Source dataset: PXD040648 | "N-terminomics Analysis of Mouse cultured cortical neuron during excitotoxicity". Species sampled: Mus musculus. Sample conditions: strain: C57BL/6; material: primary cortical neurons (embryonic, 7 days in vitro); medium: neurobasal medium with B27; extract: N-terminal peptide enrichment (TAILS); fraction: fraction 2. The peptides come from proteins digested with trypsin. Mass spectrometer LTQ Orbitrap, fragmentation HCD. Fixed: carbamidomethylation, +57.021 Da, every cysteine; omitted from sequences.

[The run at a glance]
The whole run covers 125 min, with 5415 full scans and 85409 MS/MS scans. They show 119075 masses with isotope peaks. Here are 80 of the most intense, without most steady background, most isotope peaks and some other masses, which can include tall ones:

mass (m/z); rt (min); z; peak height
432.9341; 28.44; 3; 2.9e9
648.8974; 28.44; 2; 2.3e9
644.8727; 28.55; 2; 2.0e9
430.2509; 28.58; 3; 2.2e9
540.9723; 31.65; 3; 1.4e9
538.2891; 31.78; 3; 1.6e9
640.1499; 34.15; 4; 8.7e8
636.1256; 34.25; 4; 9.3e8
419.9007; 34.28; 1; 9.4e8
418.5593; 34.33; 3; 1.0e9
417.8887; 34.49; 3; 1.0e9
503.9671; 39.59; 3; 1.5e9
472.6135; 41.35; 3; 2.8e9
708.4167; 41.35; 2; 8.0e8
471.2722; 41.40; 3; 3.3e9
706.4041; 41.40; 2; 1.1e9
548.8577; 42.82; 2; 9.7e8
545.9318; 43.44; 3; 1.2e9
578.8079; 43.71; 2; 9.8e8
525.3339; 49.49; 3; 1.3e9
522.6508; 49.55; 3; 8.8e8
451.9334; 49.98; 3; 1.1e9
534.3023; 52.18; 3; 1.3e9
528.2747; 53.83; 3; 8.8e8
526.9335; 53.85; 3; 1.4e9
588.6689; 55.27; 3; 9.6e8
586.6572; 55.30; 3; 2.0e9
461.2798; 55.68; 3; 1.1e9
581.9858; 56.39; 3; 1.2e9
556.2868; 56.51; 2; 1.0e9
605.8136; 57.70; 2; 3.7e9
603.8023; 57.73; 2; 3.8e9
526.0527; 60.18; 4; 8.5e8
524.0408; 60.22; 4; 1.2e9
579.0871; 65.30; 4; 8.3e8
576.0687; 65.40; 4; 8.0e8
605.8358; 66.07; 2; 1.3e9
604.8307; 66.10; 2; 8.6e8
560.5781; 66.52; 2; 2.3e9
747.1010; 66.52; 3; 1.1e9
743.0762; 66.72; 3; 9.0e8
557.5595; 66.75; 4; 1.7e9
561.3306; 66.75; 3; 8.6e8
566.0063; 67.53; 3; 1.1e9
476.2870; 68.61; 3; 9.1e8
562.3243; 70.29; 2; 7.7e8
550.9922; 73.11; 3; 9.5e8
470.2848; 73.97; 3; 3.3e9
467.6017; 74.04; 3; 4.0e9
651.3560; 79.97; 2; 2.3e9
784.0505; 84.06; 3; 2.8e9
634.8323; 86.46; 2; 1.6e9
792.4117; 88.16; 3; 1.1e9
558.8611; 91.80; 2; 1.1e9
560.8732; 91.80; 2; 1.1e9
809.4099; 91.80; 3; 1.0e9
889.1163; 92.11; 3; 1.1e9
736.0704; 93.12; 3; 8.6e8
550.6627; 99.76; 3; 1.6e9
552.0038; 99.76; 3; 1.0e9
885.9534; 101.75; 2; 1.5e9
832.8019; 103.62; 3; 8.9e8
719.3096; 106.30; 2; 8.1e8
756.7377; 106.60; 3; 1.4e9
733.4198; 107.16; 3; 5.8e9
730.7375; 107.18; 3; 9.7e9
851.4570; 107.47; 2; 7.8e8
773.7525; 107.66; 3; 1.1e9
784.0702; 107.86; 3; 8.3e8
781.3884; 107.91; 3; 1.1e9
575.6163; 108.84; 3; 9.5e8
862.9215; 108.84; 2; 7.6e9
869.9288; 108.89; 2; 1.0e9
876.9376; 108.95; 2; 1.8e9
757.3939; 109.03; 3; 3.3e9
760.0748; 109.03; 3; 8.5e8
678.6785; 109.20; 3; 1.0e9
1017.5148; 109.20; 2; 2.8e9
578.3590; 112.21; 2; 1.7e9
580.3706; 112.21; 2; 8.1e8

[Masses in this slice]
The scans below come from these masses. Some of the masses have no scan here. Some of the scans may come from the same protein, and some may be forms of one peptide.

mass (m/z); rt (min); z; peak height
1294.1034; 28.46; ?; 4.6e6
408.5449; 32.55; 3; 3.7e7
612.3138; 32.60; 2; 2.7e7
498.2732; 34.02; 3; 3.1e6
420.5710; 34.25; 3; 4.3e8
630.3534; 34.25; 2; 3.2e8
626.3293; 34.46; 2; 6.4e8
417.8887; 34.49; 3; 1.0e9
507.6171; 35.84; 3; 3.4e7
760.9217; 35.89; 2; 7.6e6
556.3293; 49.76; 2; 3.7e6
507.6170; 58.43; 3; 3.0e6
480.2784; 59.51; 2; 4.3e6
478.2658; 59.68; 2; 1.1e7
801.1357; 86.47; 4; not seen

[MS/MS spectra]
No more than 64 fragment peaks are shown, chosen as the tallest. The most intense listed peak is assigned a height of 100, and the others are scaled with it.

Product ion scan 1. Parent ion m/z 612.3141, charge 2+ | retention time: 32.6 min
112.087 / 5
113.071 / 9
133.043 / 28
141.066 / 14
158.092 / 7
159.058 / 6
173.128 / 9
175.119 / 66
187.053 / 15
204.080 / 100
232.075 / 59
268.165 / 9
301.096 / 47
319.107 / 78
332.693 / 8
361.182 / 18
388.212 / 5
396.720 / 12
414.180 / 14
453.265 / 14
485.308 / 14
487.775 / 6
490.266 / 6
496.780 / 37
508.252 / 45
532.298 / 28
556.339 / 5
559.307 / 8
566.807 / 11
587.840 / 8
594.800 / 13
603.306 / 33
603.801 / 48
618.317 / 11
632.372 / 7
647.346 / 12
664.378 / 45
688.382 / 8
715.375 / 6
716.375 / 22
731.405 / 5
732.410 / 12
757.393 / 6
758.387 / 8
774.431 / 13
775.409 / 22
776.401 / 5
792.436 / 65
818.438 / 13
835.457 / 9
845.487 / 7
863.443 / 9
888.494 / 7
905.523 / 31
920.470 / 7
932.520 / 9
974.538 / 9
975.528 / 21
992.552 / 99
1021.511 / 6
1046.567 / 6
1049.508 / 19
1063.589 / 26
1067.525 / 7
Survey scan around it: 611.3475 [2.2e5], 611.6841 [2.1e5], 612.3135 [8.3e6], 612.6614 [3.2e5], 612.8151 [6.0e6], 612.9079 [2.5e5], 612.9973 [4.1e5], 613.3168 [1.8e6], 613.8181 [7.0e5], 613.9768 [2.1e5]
Peak identities: 175.119: y1 +R; 361.182: y3 +GE; 508.252: y4 +F; 664.378: y5 +K[Dimethyl]; 332.693: y5++; 792.436: y6 +Q; 396.720: y6++; 905.523: y7 +I; 453.265: y7++; 992.552: y8 +S; 496.780: y8++; 1063.589: y9 +A; 532.298: y9++; 232.075: b2 +CA; 319.107: b3 +S; 716.375: b6 +IQK[Dimethyl]; 863.443: b7 +F; 920.470: b8 +G; 1049.508: b9 +E; 158.092: y1-NH3; 647.346: y5-NH3; 774.431: y6-H2O; 775.409: y6-NH3; 388.212: y6-NH3++; 888.494: y7-NH3; 974.538: y8-H2O; 975.528: y8-NH3; 487.775: y8-H2O++; 1046.567: y9-NH3; 301.096: b3-H2O; 414.180: b4-H2O; 133.043: a1; 204.080: a2; 688.382: a6; 1021.511: a9; 603.306: parent-H2O++; 603.801: parent-NH3++; 485.308: SIQK[Dimethyl] internal; 490.266: K[Dimethyl]FGE internal; 112.087: immonium R-NH3
Peptide matches: {"CASIQK[Dimethyl]FGER": 0.45, "CASLQK[Dimethyl]FGER": 0.45}

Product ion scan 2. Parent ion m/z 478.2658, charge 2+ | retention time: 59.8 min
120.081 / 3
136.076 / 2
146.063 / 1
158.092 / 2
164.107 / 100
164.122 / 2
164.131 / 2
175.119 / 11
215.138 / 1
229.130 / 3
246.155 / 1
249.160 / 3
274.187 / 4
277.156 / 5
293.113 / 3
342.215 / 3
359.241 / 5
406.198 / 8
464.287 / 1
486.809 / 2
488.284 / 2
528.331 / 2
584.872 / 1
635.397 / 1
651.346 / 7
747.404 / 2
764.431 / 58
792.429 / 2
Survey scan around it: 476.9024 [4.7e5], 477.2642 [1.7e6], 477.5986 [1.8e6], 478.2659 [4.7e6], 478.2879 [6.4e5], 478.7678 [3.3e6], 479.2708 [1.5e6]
Peak identities: 175.119: y1 +R; 246.155: y2 +A; 359.241: y3 +I; 488.284: y4 +E; 651.346: y5 +Y; 764.431: y6 +L; 158.092: y1-NH3; 229.130: y2-NH3; 342.215: y3-NH3; 747.404: y6-NH3; 164.107: a1; 249.160: LY-CO internal; 277.156: LY internal; 293.113: YE internal; 406.198: LYE internal; 136.076: immonium Y
Peptide matches: {"[Dimethyl]-YLYEIAR": 0.90}

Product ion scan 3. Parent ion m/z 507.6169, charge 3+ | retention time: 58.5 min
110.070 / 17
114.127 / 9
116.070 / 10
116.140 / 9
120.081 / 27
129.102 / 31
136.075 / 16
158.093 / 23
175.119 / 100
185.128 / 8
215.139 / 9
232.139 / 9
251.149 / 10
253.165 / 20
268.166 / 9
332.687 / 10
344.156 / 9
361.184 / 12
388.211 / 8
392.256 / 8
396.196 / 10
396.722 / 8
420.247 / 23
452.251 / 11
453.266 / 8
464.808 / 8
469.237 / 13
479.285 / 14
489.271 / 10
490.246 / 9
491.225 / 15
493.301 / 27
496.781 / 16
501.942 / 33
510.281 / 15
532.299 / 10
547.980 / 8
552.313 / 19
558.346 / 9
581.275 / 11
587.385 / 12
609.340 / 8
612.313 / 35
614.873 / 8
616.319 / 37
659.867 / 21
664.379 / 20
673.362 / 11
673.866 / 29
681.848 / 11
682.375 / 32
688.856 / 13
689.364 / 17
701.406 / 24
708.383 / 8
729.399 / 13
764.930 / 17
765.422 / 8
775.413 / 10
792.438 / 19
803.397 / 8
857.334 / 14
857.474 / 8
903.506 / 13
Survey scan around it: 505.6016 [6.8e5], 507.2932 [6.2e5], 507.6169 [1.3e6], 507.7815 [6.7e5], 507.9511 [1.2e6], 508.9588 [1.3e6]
Peak identities: 175.119: y1 +R; 361.184: y3 +GE; 664.379: y5 +K[Dimethyl]F; 792.438: y6 +Q; 396.722: y6++; 453.266: y7++ +I; 496.781: y8++ +S; 532.299: y9++ +A; 612.313: y10++ +C; 616.319: b5; 857.474: b7 +IQ; 609.340: b10++ +K[Dimethyl]FG; 673.866: b11++ +E; 158.093: y1-NH3; 344.156: y3-NH3; 490.246: y4-H2O; 491.225: y4-NH3; 775.413: y6-NH3; 388.211: y6-NH3++; 501.942: parent-NH3+++; 120.081: immonium F
Peptide matches: {"LR[Dimethyl]CASIQK[Dimethyl]FGER": 0.85}

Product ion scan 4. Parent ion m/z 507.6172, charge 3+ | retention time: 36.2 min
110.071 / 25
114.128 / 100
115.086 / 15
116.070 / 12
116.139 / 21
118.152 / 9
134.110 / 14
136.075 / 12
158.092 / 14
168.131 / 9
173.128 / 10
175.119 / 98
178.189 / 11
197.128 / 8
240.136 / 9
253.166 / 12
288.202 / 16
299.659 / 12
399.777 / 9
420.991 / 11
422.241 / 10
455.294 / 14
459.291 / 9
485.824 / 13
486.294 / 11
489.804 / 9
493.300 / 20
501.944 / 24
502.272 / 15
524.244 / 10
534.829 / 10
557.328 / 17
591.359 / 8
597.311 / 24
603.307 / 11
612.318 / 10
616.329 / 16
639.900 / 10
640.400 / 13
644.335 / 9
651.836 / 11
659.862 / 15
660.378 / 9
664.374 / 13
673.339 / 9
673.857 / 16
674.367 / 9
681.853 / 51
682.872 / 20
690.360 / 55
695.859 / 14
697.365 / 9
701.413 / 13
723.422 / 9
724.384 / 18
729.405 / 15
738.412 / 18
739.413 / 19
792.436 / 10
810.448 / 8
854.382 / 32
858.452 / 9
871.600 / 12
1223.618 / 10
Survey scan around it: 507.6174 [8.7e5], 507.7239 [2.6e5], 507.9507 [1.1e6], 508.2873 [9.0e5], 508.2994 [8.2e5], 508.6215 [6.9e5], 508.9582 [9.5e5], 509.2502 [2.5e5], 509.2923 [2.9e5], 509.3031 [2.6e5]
The same precursor as scan 3, but 22 min earlier. A modification may sit on another residue here, which would move the fragments between the two sites. Recurring here: scan 3's b5, b11++, y1, y5, y6 and y10++.
Peak identities: 175.119: y1 +R; 664.374: y5; 792.436: y6 +Q; 1223.618: y10; 612.318: y10++; 690.360: y11++ +R; 616.329: b5; 729.405: b6 +I; 673.857: b11++; 158.092: y1-NH3; 603.307: y10-H2O++; 681.853: y11-NH3++; 299.659: b5-H2O++; 114.128: a1; 701.413: a6; 501.944: parent-NH3+++
Peptide matches: {"[Dimethyl]-LRCASIQK[Dimethyl]FGER": 0.90}

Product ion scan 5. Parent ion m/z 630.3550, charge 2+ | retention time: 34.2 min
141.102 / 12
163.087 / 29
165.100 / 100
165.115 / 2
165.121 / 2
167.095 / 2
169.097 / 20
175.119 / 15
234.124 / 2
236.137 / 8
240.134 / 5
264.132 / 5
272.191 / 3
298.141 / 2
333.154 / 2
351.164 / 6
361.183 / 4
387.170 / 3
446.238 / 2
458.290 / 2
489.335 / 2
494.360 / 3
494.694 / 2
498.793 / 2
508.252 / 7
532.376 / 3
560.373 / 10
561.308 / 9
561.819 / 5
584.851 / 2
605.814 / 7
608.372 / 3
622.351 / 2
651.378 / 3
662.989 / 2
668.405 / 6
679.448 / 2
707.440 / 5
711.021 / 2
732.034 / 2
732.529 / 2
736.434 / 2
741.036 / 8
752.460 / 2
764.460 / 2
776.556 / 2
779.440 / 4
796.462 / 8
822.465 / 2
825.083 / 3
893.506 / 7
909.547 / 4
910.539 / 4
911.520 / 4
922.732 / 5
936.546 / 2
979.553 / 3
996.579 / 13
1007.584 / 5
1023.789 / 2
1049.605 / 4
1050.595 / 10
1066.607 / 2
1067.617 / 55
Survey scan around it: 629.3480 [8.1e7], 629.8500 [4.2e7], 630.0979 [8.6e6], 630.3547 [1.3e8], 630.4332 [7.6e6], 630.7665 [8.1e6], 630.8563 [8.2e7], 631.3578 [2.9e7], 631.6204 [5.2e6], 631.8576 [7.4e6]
Peak identities: 175.119: y1 +R; 361.183: y3 +GE; 508.252: y4 +F; 668.405: y5 +K[Dimethyl:2H(4)]; 796.462: y6 +Q; 909.547: y7 +I; 996.579: y8 +S; 498.793: y8++; 1067.617: y9 +A; 264.132: b2 +[Dimethyl:2H(4)]-CA; 351.164: b3 +S; 752.460: b6 +IQK[Dimethyl:2H(4)]; 651.378: y5-NH3; 779.440: y6-NH3; 979.553: y8-NH3; 1049.605: y9-H2O; 1050.595: y9-NH3; 333.154: b3-H2O; 446.238: b4-H2O; 165.100: a1; 236.137: a2; 489.335: SIQK[Dimethyl:2H(4)] internal
Peptide matches: {"[Dimethyl:2H(4)]-CASIQK[Dimethyl:2H(4)]FGER": 0.45, "[Dimethyl:2H(4)]-CASLQK[Dimethyl:2H(4)]FGER": 0.45}

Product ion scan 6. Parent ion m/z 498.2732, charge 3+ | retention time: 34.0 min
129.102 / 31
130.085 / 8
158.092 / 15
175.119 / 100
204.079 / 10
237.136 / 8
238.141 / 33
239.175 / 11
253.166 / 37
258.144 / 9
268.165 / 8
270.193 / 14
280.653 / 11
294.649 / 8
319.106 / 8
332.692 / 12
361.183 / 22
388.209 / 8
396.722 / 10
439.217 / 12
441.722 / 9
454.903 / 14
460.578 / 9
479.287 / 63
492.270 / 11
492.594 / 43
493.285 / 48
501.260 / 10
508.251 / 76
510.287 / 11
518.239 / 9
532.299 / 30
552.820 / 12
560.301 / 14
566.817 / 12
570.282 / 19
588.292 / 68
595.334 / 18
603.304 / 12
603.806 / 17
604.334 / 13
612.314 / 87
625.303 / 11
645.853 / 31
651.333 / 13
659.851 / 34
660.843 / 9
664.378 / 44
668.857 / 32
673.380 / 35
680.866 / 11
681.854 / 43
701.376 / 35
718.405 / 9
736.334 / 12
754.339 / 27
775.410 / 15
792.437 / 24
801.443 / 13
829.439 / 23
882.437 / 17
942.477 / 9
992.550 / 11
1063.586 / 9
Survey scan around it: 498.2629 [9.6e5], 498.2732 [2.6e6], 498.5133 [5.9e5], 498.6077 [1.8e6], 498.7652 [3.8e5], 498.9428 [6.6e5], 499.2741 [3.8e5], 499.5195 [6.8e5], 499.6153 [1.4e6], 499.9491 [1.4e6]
Against scan 3, this peptide measures about 28.03 Da lighter. The peaks in common include scan 3's y1, y3, y5, y6, y6++, y9++ and y10++. Moved by the same mass, divided by the ion's charge: that scan's b5 to 588.292, b7 to 829.439, b10++ to 595.334, b11++ to 659.851.
Peak identities: 175.119: y1 +R; 361.183: y3 +GE; 508.251: y4 +F; 664.378: y5 +K[Dimethyl]; 332.692: y5++; 792.437: y6 +Q; 396.722: y6++; 992.550: y8 +SI; 1063.586: y9 +A; 532.299: y9++; 612.314: y10++ +C; 460.578: y11+++ +R; 270.193: b2 +LR; 501.260: b4 +CA; 588.292: b5 +S; 294.649: b5++; 701.376: b6 +I; 829.439: b7 +Q; 493.285: b8++ +K[Dimethyl]; 566.817: b9++ +F; 595.334: b10++ +G; 659.851: b11++ +E; 158.092: y1-NH3; 775.410: y6-NH3; 388.209: y6-NH3++; 603.304: y10-H2O++; 603.806: y10-NH3++; 681.854: y11-NH3++; 253.166: b2-NH3; 570.282: b5-H2O; 651.333: b11-NH3++; 560.301: a5; 673.380: a6; 801.443: a7; 492.270: parent-H2O+++; 492.594: parent-NH3+++; 319.106: CAS internal
Peptide matches: {"LRCASIQK[Dimethyl]FGER": 0.90}

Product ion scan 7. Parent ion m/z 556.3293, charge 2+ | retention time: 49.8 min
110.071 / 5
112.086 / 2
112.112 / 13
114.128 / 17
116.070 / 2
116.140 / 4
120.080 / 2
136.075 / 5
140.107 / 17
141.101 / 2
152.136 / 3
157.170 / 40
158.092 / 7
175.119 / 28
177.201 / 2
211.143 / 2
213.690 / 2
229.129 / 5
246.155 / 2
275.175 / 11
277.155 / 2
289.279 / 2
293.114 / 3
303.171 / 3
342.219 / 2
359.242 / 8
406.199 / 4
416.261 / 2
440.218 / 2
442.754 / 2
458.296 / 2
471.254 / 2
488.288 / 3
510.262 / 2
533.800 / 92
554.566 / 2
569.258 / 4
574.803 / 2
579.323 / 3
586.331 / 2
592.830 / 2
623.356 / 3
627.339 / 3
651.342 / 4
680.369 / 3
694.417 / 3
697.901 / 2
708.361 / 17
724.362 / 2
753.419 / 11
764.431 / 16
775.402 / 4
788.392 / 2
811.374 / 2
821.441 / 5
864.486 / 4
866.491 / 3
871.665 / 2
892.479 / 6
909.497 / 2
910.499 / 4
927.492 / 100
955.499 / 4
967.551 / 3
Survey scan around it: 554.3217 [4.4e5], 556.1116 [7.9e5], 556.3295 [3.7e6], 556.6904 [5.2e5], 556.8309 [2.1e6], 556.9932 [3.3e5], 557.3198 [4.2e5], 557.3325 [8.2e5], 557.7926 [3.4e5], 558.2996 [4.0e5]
Relative to scan 2, the neutral mass is about 156.13 Da heavier. Recurring here: that scan's y1, y2, y3, y4, y5 and y6.
Peak identities: 175.119: y1 +R; 246.155: y2 +A; 359.242: y3 +I; 488.288: y4 +E; 651.342: y5 +Y; 764.431: y6 +L; 927.492: y7 +Y; 753.419: b5; 866.491: b6 +I; 158.092: y1-NH3; 229.129: y2-NH3; 342.219: y3-NH3; 471.254: y4-NH3; 909.497: y7-H2O; 157.170: a1; 277.155: YL internal; 293.114: YE internal; 406.199: LYE internal; 440.218: YLY internal; 569.258: YLYE internal; 112.086: immonium R-NH3; 136.075: immonium Y
Peptide matches: {"[Dimethyl]-K[Dimethyl]YLYEIAR": 0.90}

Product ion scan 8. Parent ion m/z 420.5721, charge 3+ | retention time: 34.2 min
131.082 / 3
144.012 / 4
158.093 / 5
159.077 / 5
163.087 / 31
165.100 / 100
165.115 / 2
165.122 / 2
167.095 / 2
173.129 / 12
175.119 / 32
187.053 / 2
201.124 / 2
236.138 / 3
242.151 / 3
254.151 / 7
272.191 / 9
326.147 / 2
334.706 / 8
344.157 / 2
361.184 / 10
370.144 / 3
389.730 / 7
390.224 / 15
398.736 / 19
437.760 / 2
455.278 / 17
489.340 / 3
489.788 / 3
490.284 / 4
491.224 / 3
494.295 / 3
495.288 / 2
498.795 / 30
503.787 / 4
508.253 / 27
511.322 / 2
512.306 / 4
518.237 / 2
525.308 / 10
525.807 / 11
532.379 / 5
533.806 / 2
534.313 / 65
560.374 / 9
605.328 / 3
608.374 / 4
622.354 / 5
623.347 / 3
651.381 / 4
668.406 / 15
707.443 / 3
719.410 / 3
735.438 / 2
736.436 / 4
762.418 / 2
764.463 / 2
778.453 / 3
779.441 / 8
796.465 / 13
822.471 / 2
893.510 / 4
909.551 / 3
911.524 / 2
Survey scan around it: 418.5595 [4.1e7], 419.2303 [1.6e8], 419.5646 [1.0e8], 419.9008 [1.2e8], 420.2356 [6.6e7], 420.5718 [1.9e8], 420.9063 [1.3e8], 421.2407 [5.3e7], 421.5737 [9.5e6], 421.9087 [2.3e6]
Peak identities: 175.119: y1 +R; 361.184: y3 +GE; 508.253: y4 +F; 668.406: y5 +K[Dimethyl:2H(4)]; 334.706: y5++; 796.465: y6 +Q; 398.736: y6++; 909.551: y7 +I; 455.278: y7++; 498.795: y8++ +S; 534.313: y9++ +A; 158.093: y1-NH3; 344.157: y3-NH3; 491.224: y4-NH3; 651.381: y5-NH3; 778.453: y6-H2O; 779.441: y6-NH3; 389.730: y6-H2O++; 390.224: y6-NH3++; 489.788: y8-H2O++; 490.284: y8-NH3++; 525.308: y9-H2O++; 735.438: b6-NH3; 165.100: a1; 236.138: a2; 131.082: AS-CO internal; 159.077: AS internal; 173.129: SI-CO internal; 201.124: SI internal; 242.151: IQ internal; 494.295: K[Dimethyl:2H(4)]FGE internal; 525.807: y9-H2O++ isotope
Peptide matches: {"[Dimethyl:2H(4)]-CASIQK[Dimethyl:2H(4)]FGER": 0.45, "[Dimethyl:2H(4)]-CASLQK[Dimethyl:2H(4)]FGER": 0.45}

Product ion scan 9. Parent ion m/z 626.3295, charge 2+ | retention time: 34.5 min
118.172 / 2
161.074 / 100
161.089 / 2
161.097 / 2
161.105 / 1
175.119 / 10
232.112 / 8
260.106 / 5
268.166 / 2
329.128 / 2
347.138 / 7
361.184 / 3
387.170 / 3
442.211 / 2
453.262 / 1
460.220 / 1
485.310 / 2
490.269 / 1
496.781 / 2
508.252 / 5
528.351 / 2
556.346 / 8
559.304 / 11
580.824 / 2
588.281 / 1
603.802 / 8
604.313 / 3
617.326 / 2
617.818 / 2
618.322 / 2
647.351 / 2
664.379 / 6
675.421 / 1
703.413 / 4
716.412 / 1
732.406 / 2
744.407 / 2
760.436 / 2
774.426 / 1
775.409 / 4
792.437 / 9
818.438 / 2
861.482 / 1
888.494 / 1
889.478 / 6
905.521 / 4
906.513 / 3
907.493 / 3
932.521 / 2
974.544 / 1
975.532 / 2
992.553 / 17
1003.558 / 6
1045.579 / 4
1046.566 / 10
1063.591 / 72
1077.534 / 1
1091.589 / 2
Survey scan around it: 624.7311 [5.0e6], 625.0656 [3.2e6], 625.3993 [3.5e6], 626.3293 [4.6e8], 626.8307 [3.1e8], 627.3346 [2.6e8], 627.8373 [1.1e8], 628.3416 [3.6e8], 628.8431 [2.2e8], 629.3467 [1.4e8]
Peak identities: 175.119: y1 +R; 361.184: y3 +GE; 508.252: y4 +F; 664.379: y5 +K[Dimethyl]; 792.437: y6 +Q; 905.521: y7 +I; 453.262: y7++; 992.553: y8 +S; 496.781: y8++; 1063.591: y9 +A; 260.106: b2 +[Dimethyl]-CA; 347.138: b3 +S; 460.220: b4 +I; 588.281: b5 +Q; 744.407: b6 +K[Dimethyl]; 1077.534: b9 +FGE; 647.351: y5-NH3; 774.426: y6-H2O; 775.409: y6-NH3; 888.494: y7-NH3; 974.544: y8-H2O; 975.532: y8-NH3; 1045.579: y9-H2O; 1046.566: y9-NH3; 329.128: b3-H2O; 442.211: b4-H2O; 161.074: a1; 232.112: a2; 716.412: a6; 617.326: parent-H2O++; 617.818: parent-NH3++; 485.310: SIQK[Dimethyl] internal; 490.269: K[Dimethyl]FGE internal; 618.322: parent-NH3++ isotope
Peptide matches: {"[Dimethyl]-CASIQK[Dimethyl]FGER": 0.45, "[Dimethyl]-CASLQK[Dimethyl]FGER": 0.45}

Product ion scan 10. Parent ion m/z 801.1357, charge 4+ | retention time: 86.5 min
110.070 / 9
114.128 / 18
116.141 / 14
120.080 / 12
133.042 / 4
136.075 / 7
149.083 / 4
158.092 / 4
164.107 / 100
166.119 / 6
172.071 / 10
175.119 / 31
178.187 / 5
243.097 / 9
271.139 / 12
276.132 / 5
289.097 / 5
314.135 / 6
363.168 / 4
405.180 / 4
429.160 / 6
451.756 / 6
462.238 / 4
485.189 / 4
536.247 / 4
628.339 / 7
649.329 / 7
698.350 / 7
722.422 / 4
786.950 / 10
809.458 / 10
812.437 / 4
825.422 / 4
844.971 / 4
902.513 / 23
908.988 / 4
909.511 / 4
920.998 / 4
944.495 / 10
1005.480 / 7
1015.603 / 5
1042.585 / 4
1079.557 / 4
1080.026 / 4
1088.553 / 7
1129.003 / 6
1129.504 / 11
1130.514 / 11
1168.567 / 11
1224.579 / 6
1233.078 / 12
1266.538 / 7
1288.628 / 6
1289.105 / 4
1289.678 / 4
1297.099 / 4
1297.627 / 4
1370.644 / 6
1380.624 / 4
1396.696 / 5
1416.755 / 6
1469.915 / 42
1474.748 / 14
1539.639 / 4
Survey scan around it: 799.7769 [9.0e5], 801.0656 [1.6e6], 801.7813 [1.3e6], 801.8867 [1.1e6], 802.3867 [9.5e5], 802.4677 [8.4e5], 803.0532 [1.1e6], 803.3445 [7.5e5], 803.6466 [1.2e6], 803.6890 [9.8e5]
Peak identities: 175.119: y1 +R; 536.247: y4 +ETM; 649.329: y5 +I; 902.513: y7 +PK[Dimethyl]; 451.756: y7++; 1015.603: y8 +L; 1416.755: y12; 786.950: y13++ +K[Dimethyl]; 908.988: y15++ +ED; 944.495: y16++ +A; 1088.553: y18++ +CQ; 1168.567: y19++ +C; 1233.078: y20++ +E; 1297.099: y21++ +Q; 1370.644: y22++ +F; 363.168: b3 +[Dimethyl]-YNG; 462.238: b4 +V; 158.092: y1-NH3; 1079.557: y18-H2O++; 1080.026: y18-NH3++; 1224.579: y20-NH3++; 164.107: a1; 172.071: NG internal; 271.139: NGV internal; 276.132: FQ internal; 289.097: CQ internal; 120.080: immonium F; 133.042: immonium C(cam); 136.075: immonium Y
Peptide matches: {"[Dimethyl]-YNGVFQECCQAEDK[Dimethyl]GACLLPK[Dimethyl]IETMR": 0.90}

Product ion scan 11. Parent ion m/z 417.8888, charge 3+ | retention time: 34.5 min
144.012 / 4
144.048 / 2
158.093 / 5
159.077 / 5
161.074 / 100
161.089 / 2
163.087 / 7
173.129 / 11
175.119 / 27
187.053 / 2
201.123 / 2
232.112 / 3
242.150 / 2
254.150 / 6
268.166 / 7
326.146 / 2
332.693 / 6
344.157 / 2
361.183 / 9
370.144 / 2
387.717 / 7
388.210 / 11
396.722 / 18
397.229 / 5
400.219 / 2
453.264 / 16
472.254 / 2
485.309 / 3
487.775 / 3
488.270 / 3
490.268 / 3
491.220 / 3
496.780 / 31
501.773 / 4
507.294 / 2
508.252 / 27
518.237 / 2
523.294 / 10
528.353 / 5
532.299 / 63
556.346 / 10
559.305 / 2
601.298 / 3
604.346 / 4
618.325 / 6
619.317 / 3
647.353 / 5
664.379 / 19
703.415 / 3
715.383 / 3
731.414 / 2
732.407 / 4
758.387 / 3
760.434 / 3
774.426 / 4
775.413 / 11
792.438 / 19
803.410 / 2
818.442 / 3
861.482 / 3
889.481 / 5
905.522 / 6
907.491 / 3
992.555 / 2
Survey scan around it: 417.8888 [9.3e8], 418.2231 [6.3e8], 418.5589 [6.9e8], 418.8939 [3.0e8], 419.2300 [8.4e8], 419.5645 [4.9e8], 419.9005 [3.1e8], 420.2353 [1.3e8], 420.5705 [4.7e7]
Peak identities: 175.119: y1 +R; 361.183: y3 +GE; 508.252: y4 +F; 664.379: y5 +K[Dimethyl]; 332.693: y5++; 792.438: y6 +Q; 396.722: y6++; 905.522: y7 +I; 453.264: y7++; 992.555: y8 +S; 496.780: y8++; 532.299: y9++ +A; 158.093: y1-NH3; 344.157: y3-NH3; 491.220: y4-NH3; 647.353: y5-NH3; 774.426: y6-H2O; 775.413: y6-NH3; 387.717: y6-H2O++; 388.210: y6-NH3++; 487.775: y8-H2O++; 488.270: y8-NH3++; 523.294: y9-H2O++; 161.074: a1; 232.112: a2; 159.077: AS internal; 173.129: SI-CO internal; 201.123: SI internal; 242.150: IQ internal; 400.219: ASIQ internal; 485.309: SIQK[Dimethyl] internal; 490.268: K[Dimethyl]FGE internal
Peptide matches: {"[Dimethyl]-CASIQK[Dimethyl]FGER": 0.45, "[Dimethyl]-CASLQK[Dimethyl]FGER": 0.45}

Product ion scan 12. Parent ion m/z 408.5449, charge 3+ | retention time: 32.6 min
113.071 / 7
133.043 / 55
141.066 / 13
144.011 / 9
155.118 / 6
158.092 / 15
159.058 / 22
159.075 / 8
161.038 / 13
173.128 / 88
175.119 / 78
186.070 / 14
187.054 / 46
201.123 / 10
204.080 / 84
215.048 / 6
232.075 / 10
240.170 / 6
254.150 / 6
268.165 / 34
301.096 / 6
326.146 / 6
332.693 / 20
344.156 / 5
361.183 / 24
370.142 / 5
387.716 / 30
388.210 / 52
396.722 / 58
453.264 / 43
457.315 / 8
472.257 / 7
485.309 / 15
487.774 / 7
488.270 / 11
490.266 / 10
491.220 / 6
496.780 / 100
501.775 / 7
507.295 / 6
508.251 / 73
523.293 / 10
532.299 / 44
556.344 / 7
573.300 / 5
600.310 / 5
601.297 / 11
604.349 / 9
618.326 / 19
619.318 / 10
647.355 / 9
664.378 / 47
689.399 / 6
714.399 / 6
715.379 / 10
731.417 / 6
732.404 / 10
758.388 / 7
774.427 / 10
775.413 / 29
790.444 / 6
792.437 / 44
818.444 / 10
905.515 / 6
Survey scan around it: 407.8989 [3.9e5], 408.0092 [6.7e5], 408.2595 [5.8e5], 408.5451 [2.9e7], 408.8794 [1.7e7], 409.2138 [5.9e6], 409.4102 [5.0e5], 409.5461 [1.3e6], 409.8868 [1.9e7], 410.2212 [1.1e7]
Peak identities: 175.119: y1 +R; 361.183: y3 +GE; 508.251: y4 +F; 664.378: y5 +K[Dimethyl]; 332.693: y5++; 792.437: y6 +Q; 396.722: y6++; 905.515: y7 +I; 453.264: y7++; 496.780: y8++ +S; 532.299: y9++ +A; 232.075: b2 +CA; 158.092: y1-NH3; 344.156: y3-NH3; 491.220: y4-NH3; 647.355: y5-NH3; 774.427: y6-H2O; 775.413: y6-NH3; 387.716: y6-H2O++; 388.210: y6-NH3++; 487.774: y8-H2O++; 488.270: y8-NH3++; 523.293: y9-H2O++; 301.096: b3-H2O; 133.043: a1; 204.080: a2; 141.066: AS-H2O internal; 159.075: AS internal; 173.128: SI-CO internal; 201.123: SI internal; 485.309: SIQK[Dimethyl] internal; 490.266: K[Dimethyl]FGE internal
Peptide matches: {"CASIQK[Dimethyl]FGER": 0.45, "CASLQK[Dimethyl]FGER": 0.45}

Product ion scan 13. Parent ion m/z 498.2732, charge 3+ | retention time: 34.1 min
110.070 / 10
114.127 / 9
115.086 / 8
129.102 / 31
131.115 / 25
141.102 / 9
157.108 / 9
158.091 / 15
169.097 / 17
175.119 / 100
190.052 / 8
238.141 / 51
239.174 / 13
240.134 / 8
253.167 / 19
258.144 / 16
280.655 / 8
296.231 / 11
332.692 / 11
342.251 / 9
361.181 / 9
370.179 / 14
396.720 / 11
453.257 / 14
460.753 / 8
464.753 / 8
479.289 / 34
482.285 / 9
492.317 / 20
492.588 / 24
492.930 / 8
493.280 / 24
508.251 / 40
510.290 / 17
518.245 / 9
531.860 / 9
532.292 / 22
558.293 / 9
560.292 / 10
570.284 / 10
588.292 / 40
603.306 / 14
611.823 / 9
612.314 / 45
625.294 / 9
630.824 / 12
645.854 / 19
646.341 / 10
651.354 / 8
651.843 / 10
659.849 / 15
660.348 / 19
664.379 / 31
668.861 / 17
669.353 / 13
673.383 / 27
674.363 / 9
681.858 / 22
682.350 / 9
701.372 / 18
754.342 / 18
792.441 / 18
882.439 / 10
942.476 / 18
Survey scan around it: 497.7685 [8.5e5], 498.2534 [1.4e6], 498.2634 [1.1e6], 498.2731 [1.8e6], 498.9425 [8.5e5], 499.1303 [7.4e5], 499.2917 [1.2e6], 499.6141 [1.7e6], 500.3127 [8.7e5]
The same precursor as scan 6 and at about the same time. Recurring here: that scan's y3, y4, y5, y5++, y6, y6++, y9++ and y10++.
Peak identities: 175.119: y1 +R; 361.181: y3 +GE; 508.251: y4 +F; 664.379: y5 +K[Dimethyl]; 332.692: y5++; 792.441: y6 +Q; 396.720: y6++; 453.257: y7++ +I; 532.292: y9++ +AS; 612.314: y10++ +C; 588.292: b5; 701.372: b6 +I; 493.280: b8++ +QK[Dimethyl]; 659.849: b11++ +FGE; 157.108: y1-H2O; 158.091: y1-NH3; 603.306: y10-H2O++; 681.858: y11-NH3++; 253.167: b2-NH3; 570.284: b5-H2O; 560.292: a5; 673.383: a6; 492.588: parent-NH3+++; 660.348: b11++ isotope
Peptide matches: {"LRCASIQK[Dimethyl]FGER": 0.90}

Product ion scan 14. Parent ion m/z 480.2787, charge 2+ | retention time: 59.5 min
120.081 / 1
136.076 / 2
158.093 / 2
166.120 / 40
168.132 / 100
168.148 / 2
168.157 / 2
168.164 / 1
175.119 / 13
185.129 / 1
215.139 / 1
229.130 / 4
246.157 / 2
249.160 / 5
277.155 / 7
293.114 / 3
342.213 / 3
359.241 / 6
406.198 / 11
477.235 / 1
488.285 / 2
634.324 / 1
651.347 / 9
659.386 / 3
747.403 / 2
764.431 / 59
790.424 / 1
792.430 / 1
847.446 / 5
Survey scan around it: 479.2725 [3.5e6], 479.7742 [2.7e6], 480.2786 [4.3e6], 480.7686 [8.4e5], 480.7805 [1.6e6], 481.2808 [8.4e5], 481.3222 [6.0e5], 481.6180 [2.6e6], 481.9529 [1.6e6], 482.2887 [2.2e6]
Relative to scan 2, this peptide measures about 4.03 Da heavier. Shared peaks include scan 2's y1, y2, y3, y4, y5 and y6.
Peak identities: 175.119: y1 +R; 246.157: y2 +A; 359.241: y3 +I; 488.285: y4 +E; 651.347: y5 +Y; 764.431: y6 +L; 158.093: y1-NH3; 229.130: y2-NH3; 342.213: y3-NH3; 634.324: y5-NH3; 747.403: y6-NH3; 168.132: a1; 185.129: IA internal; 249.160: LY-CO internal; 277.155: LY internal; 293.114: YE internal; 406.198: LYE internal; 477.235: YEIA internal; 136.076: immonium Y
Peptide matches: {"[Dimethyl:2H(4)]-YLYEIAR": 0.90}

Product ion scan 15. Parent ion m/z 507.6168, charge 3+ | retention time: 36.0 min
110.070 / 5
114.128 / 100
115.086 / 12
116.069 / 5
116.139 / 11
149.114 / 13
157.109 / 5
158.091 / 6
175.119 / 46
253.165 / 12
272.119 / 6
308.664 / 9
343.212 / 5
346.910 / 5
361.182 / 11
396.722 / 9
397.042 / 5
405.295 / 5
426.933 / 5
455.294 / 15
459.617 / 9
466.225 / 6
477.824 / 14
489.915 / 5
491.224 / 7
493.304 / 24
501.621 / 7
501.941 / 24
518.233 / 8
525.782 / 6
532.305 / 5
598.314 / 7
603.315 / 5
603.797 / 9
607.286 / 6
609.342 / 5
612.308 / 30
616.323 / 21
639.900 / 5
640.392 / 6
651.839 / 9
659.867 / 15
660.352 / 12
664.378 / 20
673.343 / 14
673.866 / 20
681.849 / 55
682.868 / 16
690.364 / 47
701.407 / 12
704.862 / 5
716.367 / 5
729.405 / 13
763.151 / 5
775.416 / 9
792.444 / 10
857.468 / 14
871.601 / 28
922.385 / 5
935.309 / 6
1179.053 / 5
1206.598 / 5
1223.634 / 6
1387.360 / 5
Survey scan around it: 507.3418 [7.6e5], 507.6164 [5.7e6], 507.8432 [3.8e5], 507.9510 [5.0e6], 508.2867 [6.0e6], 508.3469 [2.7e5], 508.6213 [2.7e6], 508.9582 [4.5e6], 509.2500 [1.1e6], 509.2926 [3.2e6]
The same precursor as scan 3, but 22 min earlier. A modification may sit on another residue here, which would move the fragments between the two sites. Shared peaks include that scan's b11++, y1, y3, y5, y6, y6++, y9++ and y10++.
Peak identities: 175.119: y1 +R; 361.182: y3 +GE; 664.378: y5 +K[Dimethyl]F; 792.444: y6 +Q; 396.722: y6++; 532.305: y9++ +ASI; 1223.634: y10 +C; 612.308: y10++; 690.364: y11++ +R; 616.323: b5; 308.664: b5++; 729.405: b6 +I; 857.468: b7 +Q; 609.342: b10++ +K[Dimethyl]FG; 673.866: b11++ +E; 157.109: y1-H2O; 158.091: y1-NH3; 491.224: y4-NH3; 775.416: y6-NH3; 1206.598: y10-NH3; 603.315: y10-H2O++; 603.797: y10-NH3++; 681.849: y11-NH3++; 598.314: b5-H2O; 114.128: a1; 501.621: parent-H2O+++; 501.941: parent-NH3+++
Peptide matches: {"[Dimethyl]-LRCASIQK[Dimethyl]FGER": 0.90}

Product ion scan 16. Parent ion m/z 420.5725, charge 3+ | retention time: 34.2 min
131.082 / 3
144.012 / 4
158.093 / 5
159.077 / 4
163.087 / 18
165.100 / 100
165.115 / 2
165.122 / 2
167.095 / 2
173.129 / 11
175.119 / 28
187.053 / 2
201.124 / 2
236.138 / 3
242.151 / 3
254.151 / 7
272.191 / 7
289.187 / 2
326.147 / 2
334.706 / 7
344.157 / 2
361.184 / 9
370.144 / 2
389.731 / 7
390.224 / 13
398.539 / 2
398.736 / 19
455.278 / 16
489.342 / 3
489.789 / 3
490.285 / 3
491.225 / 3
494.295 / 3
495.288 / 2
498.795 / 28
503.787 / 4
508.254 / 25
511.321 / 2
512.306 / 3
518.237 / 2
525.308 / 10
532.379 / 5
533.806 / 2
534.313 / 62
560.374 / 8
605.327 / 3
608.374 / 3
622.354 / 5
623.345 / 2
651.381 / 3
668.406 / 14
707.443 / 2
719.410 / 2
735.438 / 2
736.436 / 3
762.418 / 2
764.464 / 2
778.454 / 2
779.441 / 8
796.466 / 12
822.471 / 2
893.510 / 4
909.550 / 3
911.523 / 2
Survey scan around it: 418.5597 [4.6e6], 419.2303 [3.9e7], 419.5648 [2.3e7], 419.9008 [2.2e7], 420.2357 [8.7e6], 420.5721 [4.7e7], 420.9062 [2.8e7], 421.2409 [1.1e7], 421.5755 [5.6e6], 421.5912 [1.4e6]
Peak identities: 175.119: y1 +R; 361.184: y3 +GE; 508.254: y4 +F; 668.406: y5 +K[Dimethyl:2H(4)]; 334.706: y5++; 796.466: y6 +Q; 398.736: y6++; 909.550: y7 +I; 455.278: y7++; 498.795: y8++ +S; 534.313: y9++ +A; 158.093: y1-NH3; 344.157: y3-NH3; 491.225: y4-NH3; 651.381: y5-NH3; 778.454: y6-H2O; 779.441: y6-NH3; 389.731: y6-H2O++; 390.224: y6-NH3++; 489.789: y8-H2O++; 490.285: y8-NH3++; 525.308: y9-H2O++; 735.438: b6-NH3; 165.100: a1; 236.138: a2; 131.082: AS-CO internal; 159.077: AS internal; 173.129: SI-CO internal; 201.124: SI internal; 242.151: IQ internal; 494.295: K[Dimethyl:2H(4)]FGE internal
Peptide matches: {"[Dimethyl:2H(4)]-CASIQK[Dimethyl:2H(4)]FGER": 0.45, "[Dimethyl:2H(4)]-CASLQK[Dimethyl:2H(4)]FGER": 0.45}

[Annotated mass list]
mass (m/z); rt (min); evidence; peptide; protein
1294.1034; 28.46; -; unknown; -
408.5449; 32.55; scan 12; CASIQK[Dimethyl]FGER (I or L uncertain); ALB of Bos taurus, a contaminant
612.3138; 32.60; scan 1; CASIQK[Dimethyl]FGER (I or L uncertain); ALB of Bos taurus, a contaminant
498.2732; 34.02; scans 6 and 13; LRCASIQK[Dimethyl]FGER; ALB of Bos taurus, a contaminant
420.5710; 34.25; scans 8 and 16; [Dimethyl:2H(4)]-CASIQK[Dimethyl:2H(4)]FGER (I or L uncertain); ALB of Bos taurus, a contaminant
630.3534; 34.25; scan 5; [Dimethyl:2H(4)]-CASIQK[Dimethyl:2H(4)]FGER (I or L uncertain); ALB of Bos taurus, a contaminant
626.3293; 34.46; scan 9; [Dimethyl]-CASIQK[Dimethyl]FGER (I or L uncertain); ALB of Bos taurus, a contaminant
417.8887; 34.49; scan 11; [Dimethyl]-CASIQK[Dimethyl]FGER (I or L uncertain); ALB of Bos taurus, a contaminant
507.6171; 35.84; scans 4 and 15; [Dimethyl]-LRCASIQK[Dimethyl]FGER; ALB of Bos taurus, a contaminant
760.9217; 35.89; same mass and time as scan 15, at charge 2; [Dimethyl]-LRCASIQK[Dimethyl]FGER; ALB of Bos taurus, a contaminant
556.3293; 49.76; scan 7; [Dimethyl]-K[Dimethyl]YLYEIAR; ALB of Bos taurus, a contaminant
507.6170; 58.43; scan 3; LR[Dimethyl]CASIQK[Dimethyl]FGER; ALB of Bos taurus, a contaminant
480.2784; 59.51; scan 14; [Dimethyl:2H(4)]-YLYEIAR; ALB of Bos taurus, a contaminant
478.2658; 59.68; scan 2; [Dimethyl]-YLYEIAR; ALB of Bos taurus, a contaminant
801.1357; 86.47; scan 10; [Dimethyl]-YNGVFQECCQAEDK[Dimethyl]GACLLPK[Dimethyl]IETMR; ALB of Bos taurus, a contaminant

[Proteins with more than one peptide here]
- Scans 1, 2, 3, 4, 5, 6, 7, 8, 9, 10, 11, 12, 13, 14, 15 and 16: 5 peptides of Albumin (ALB, P02769, Bos taurus), a common contaminant. These scans cover residues 160-167, 184-209 and 221-232 of its 607 residues.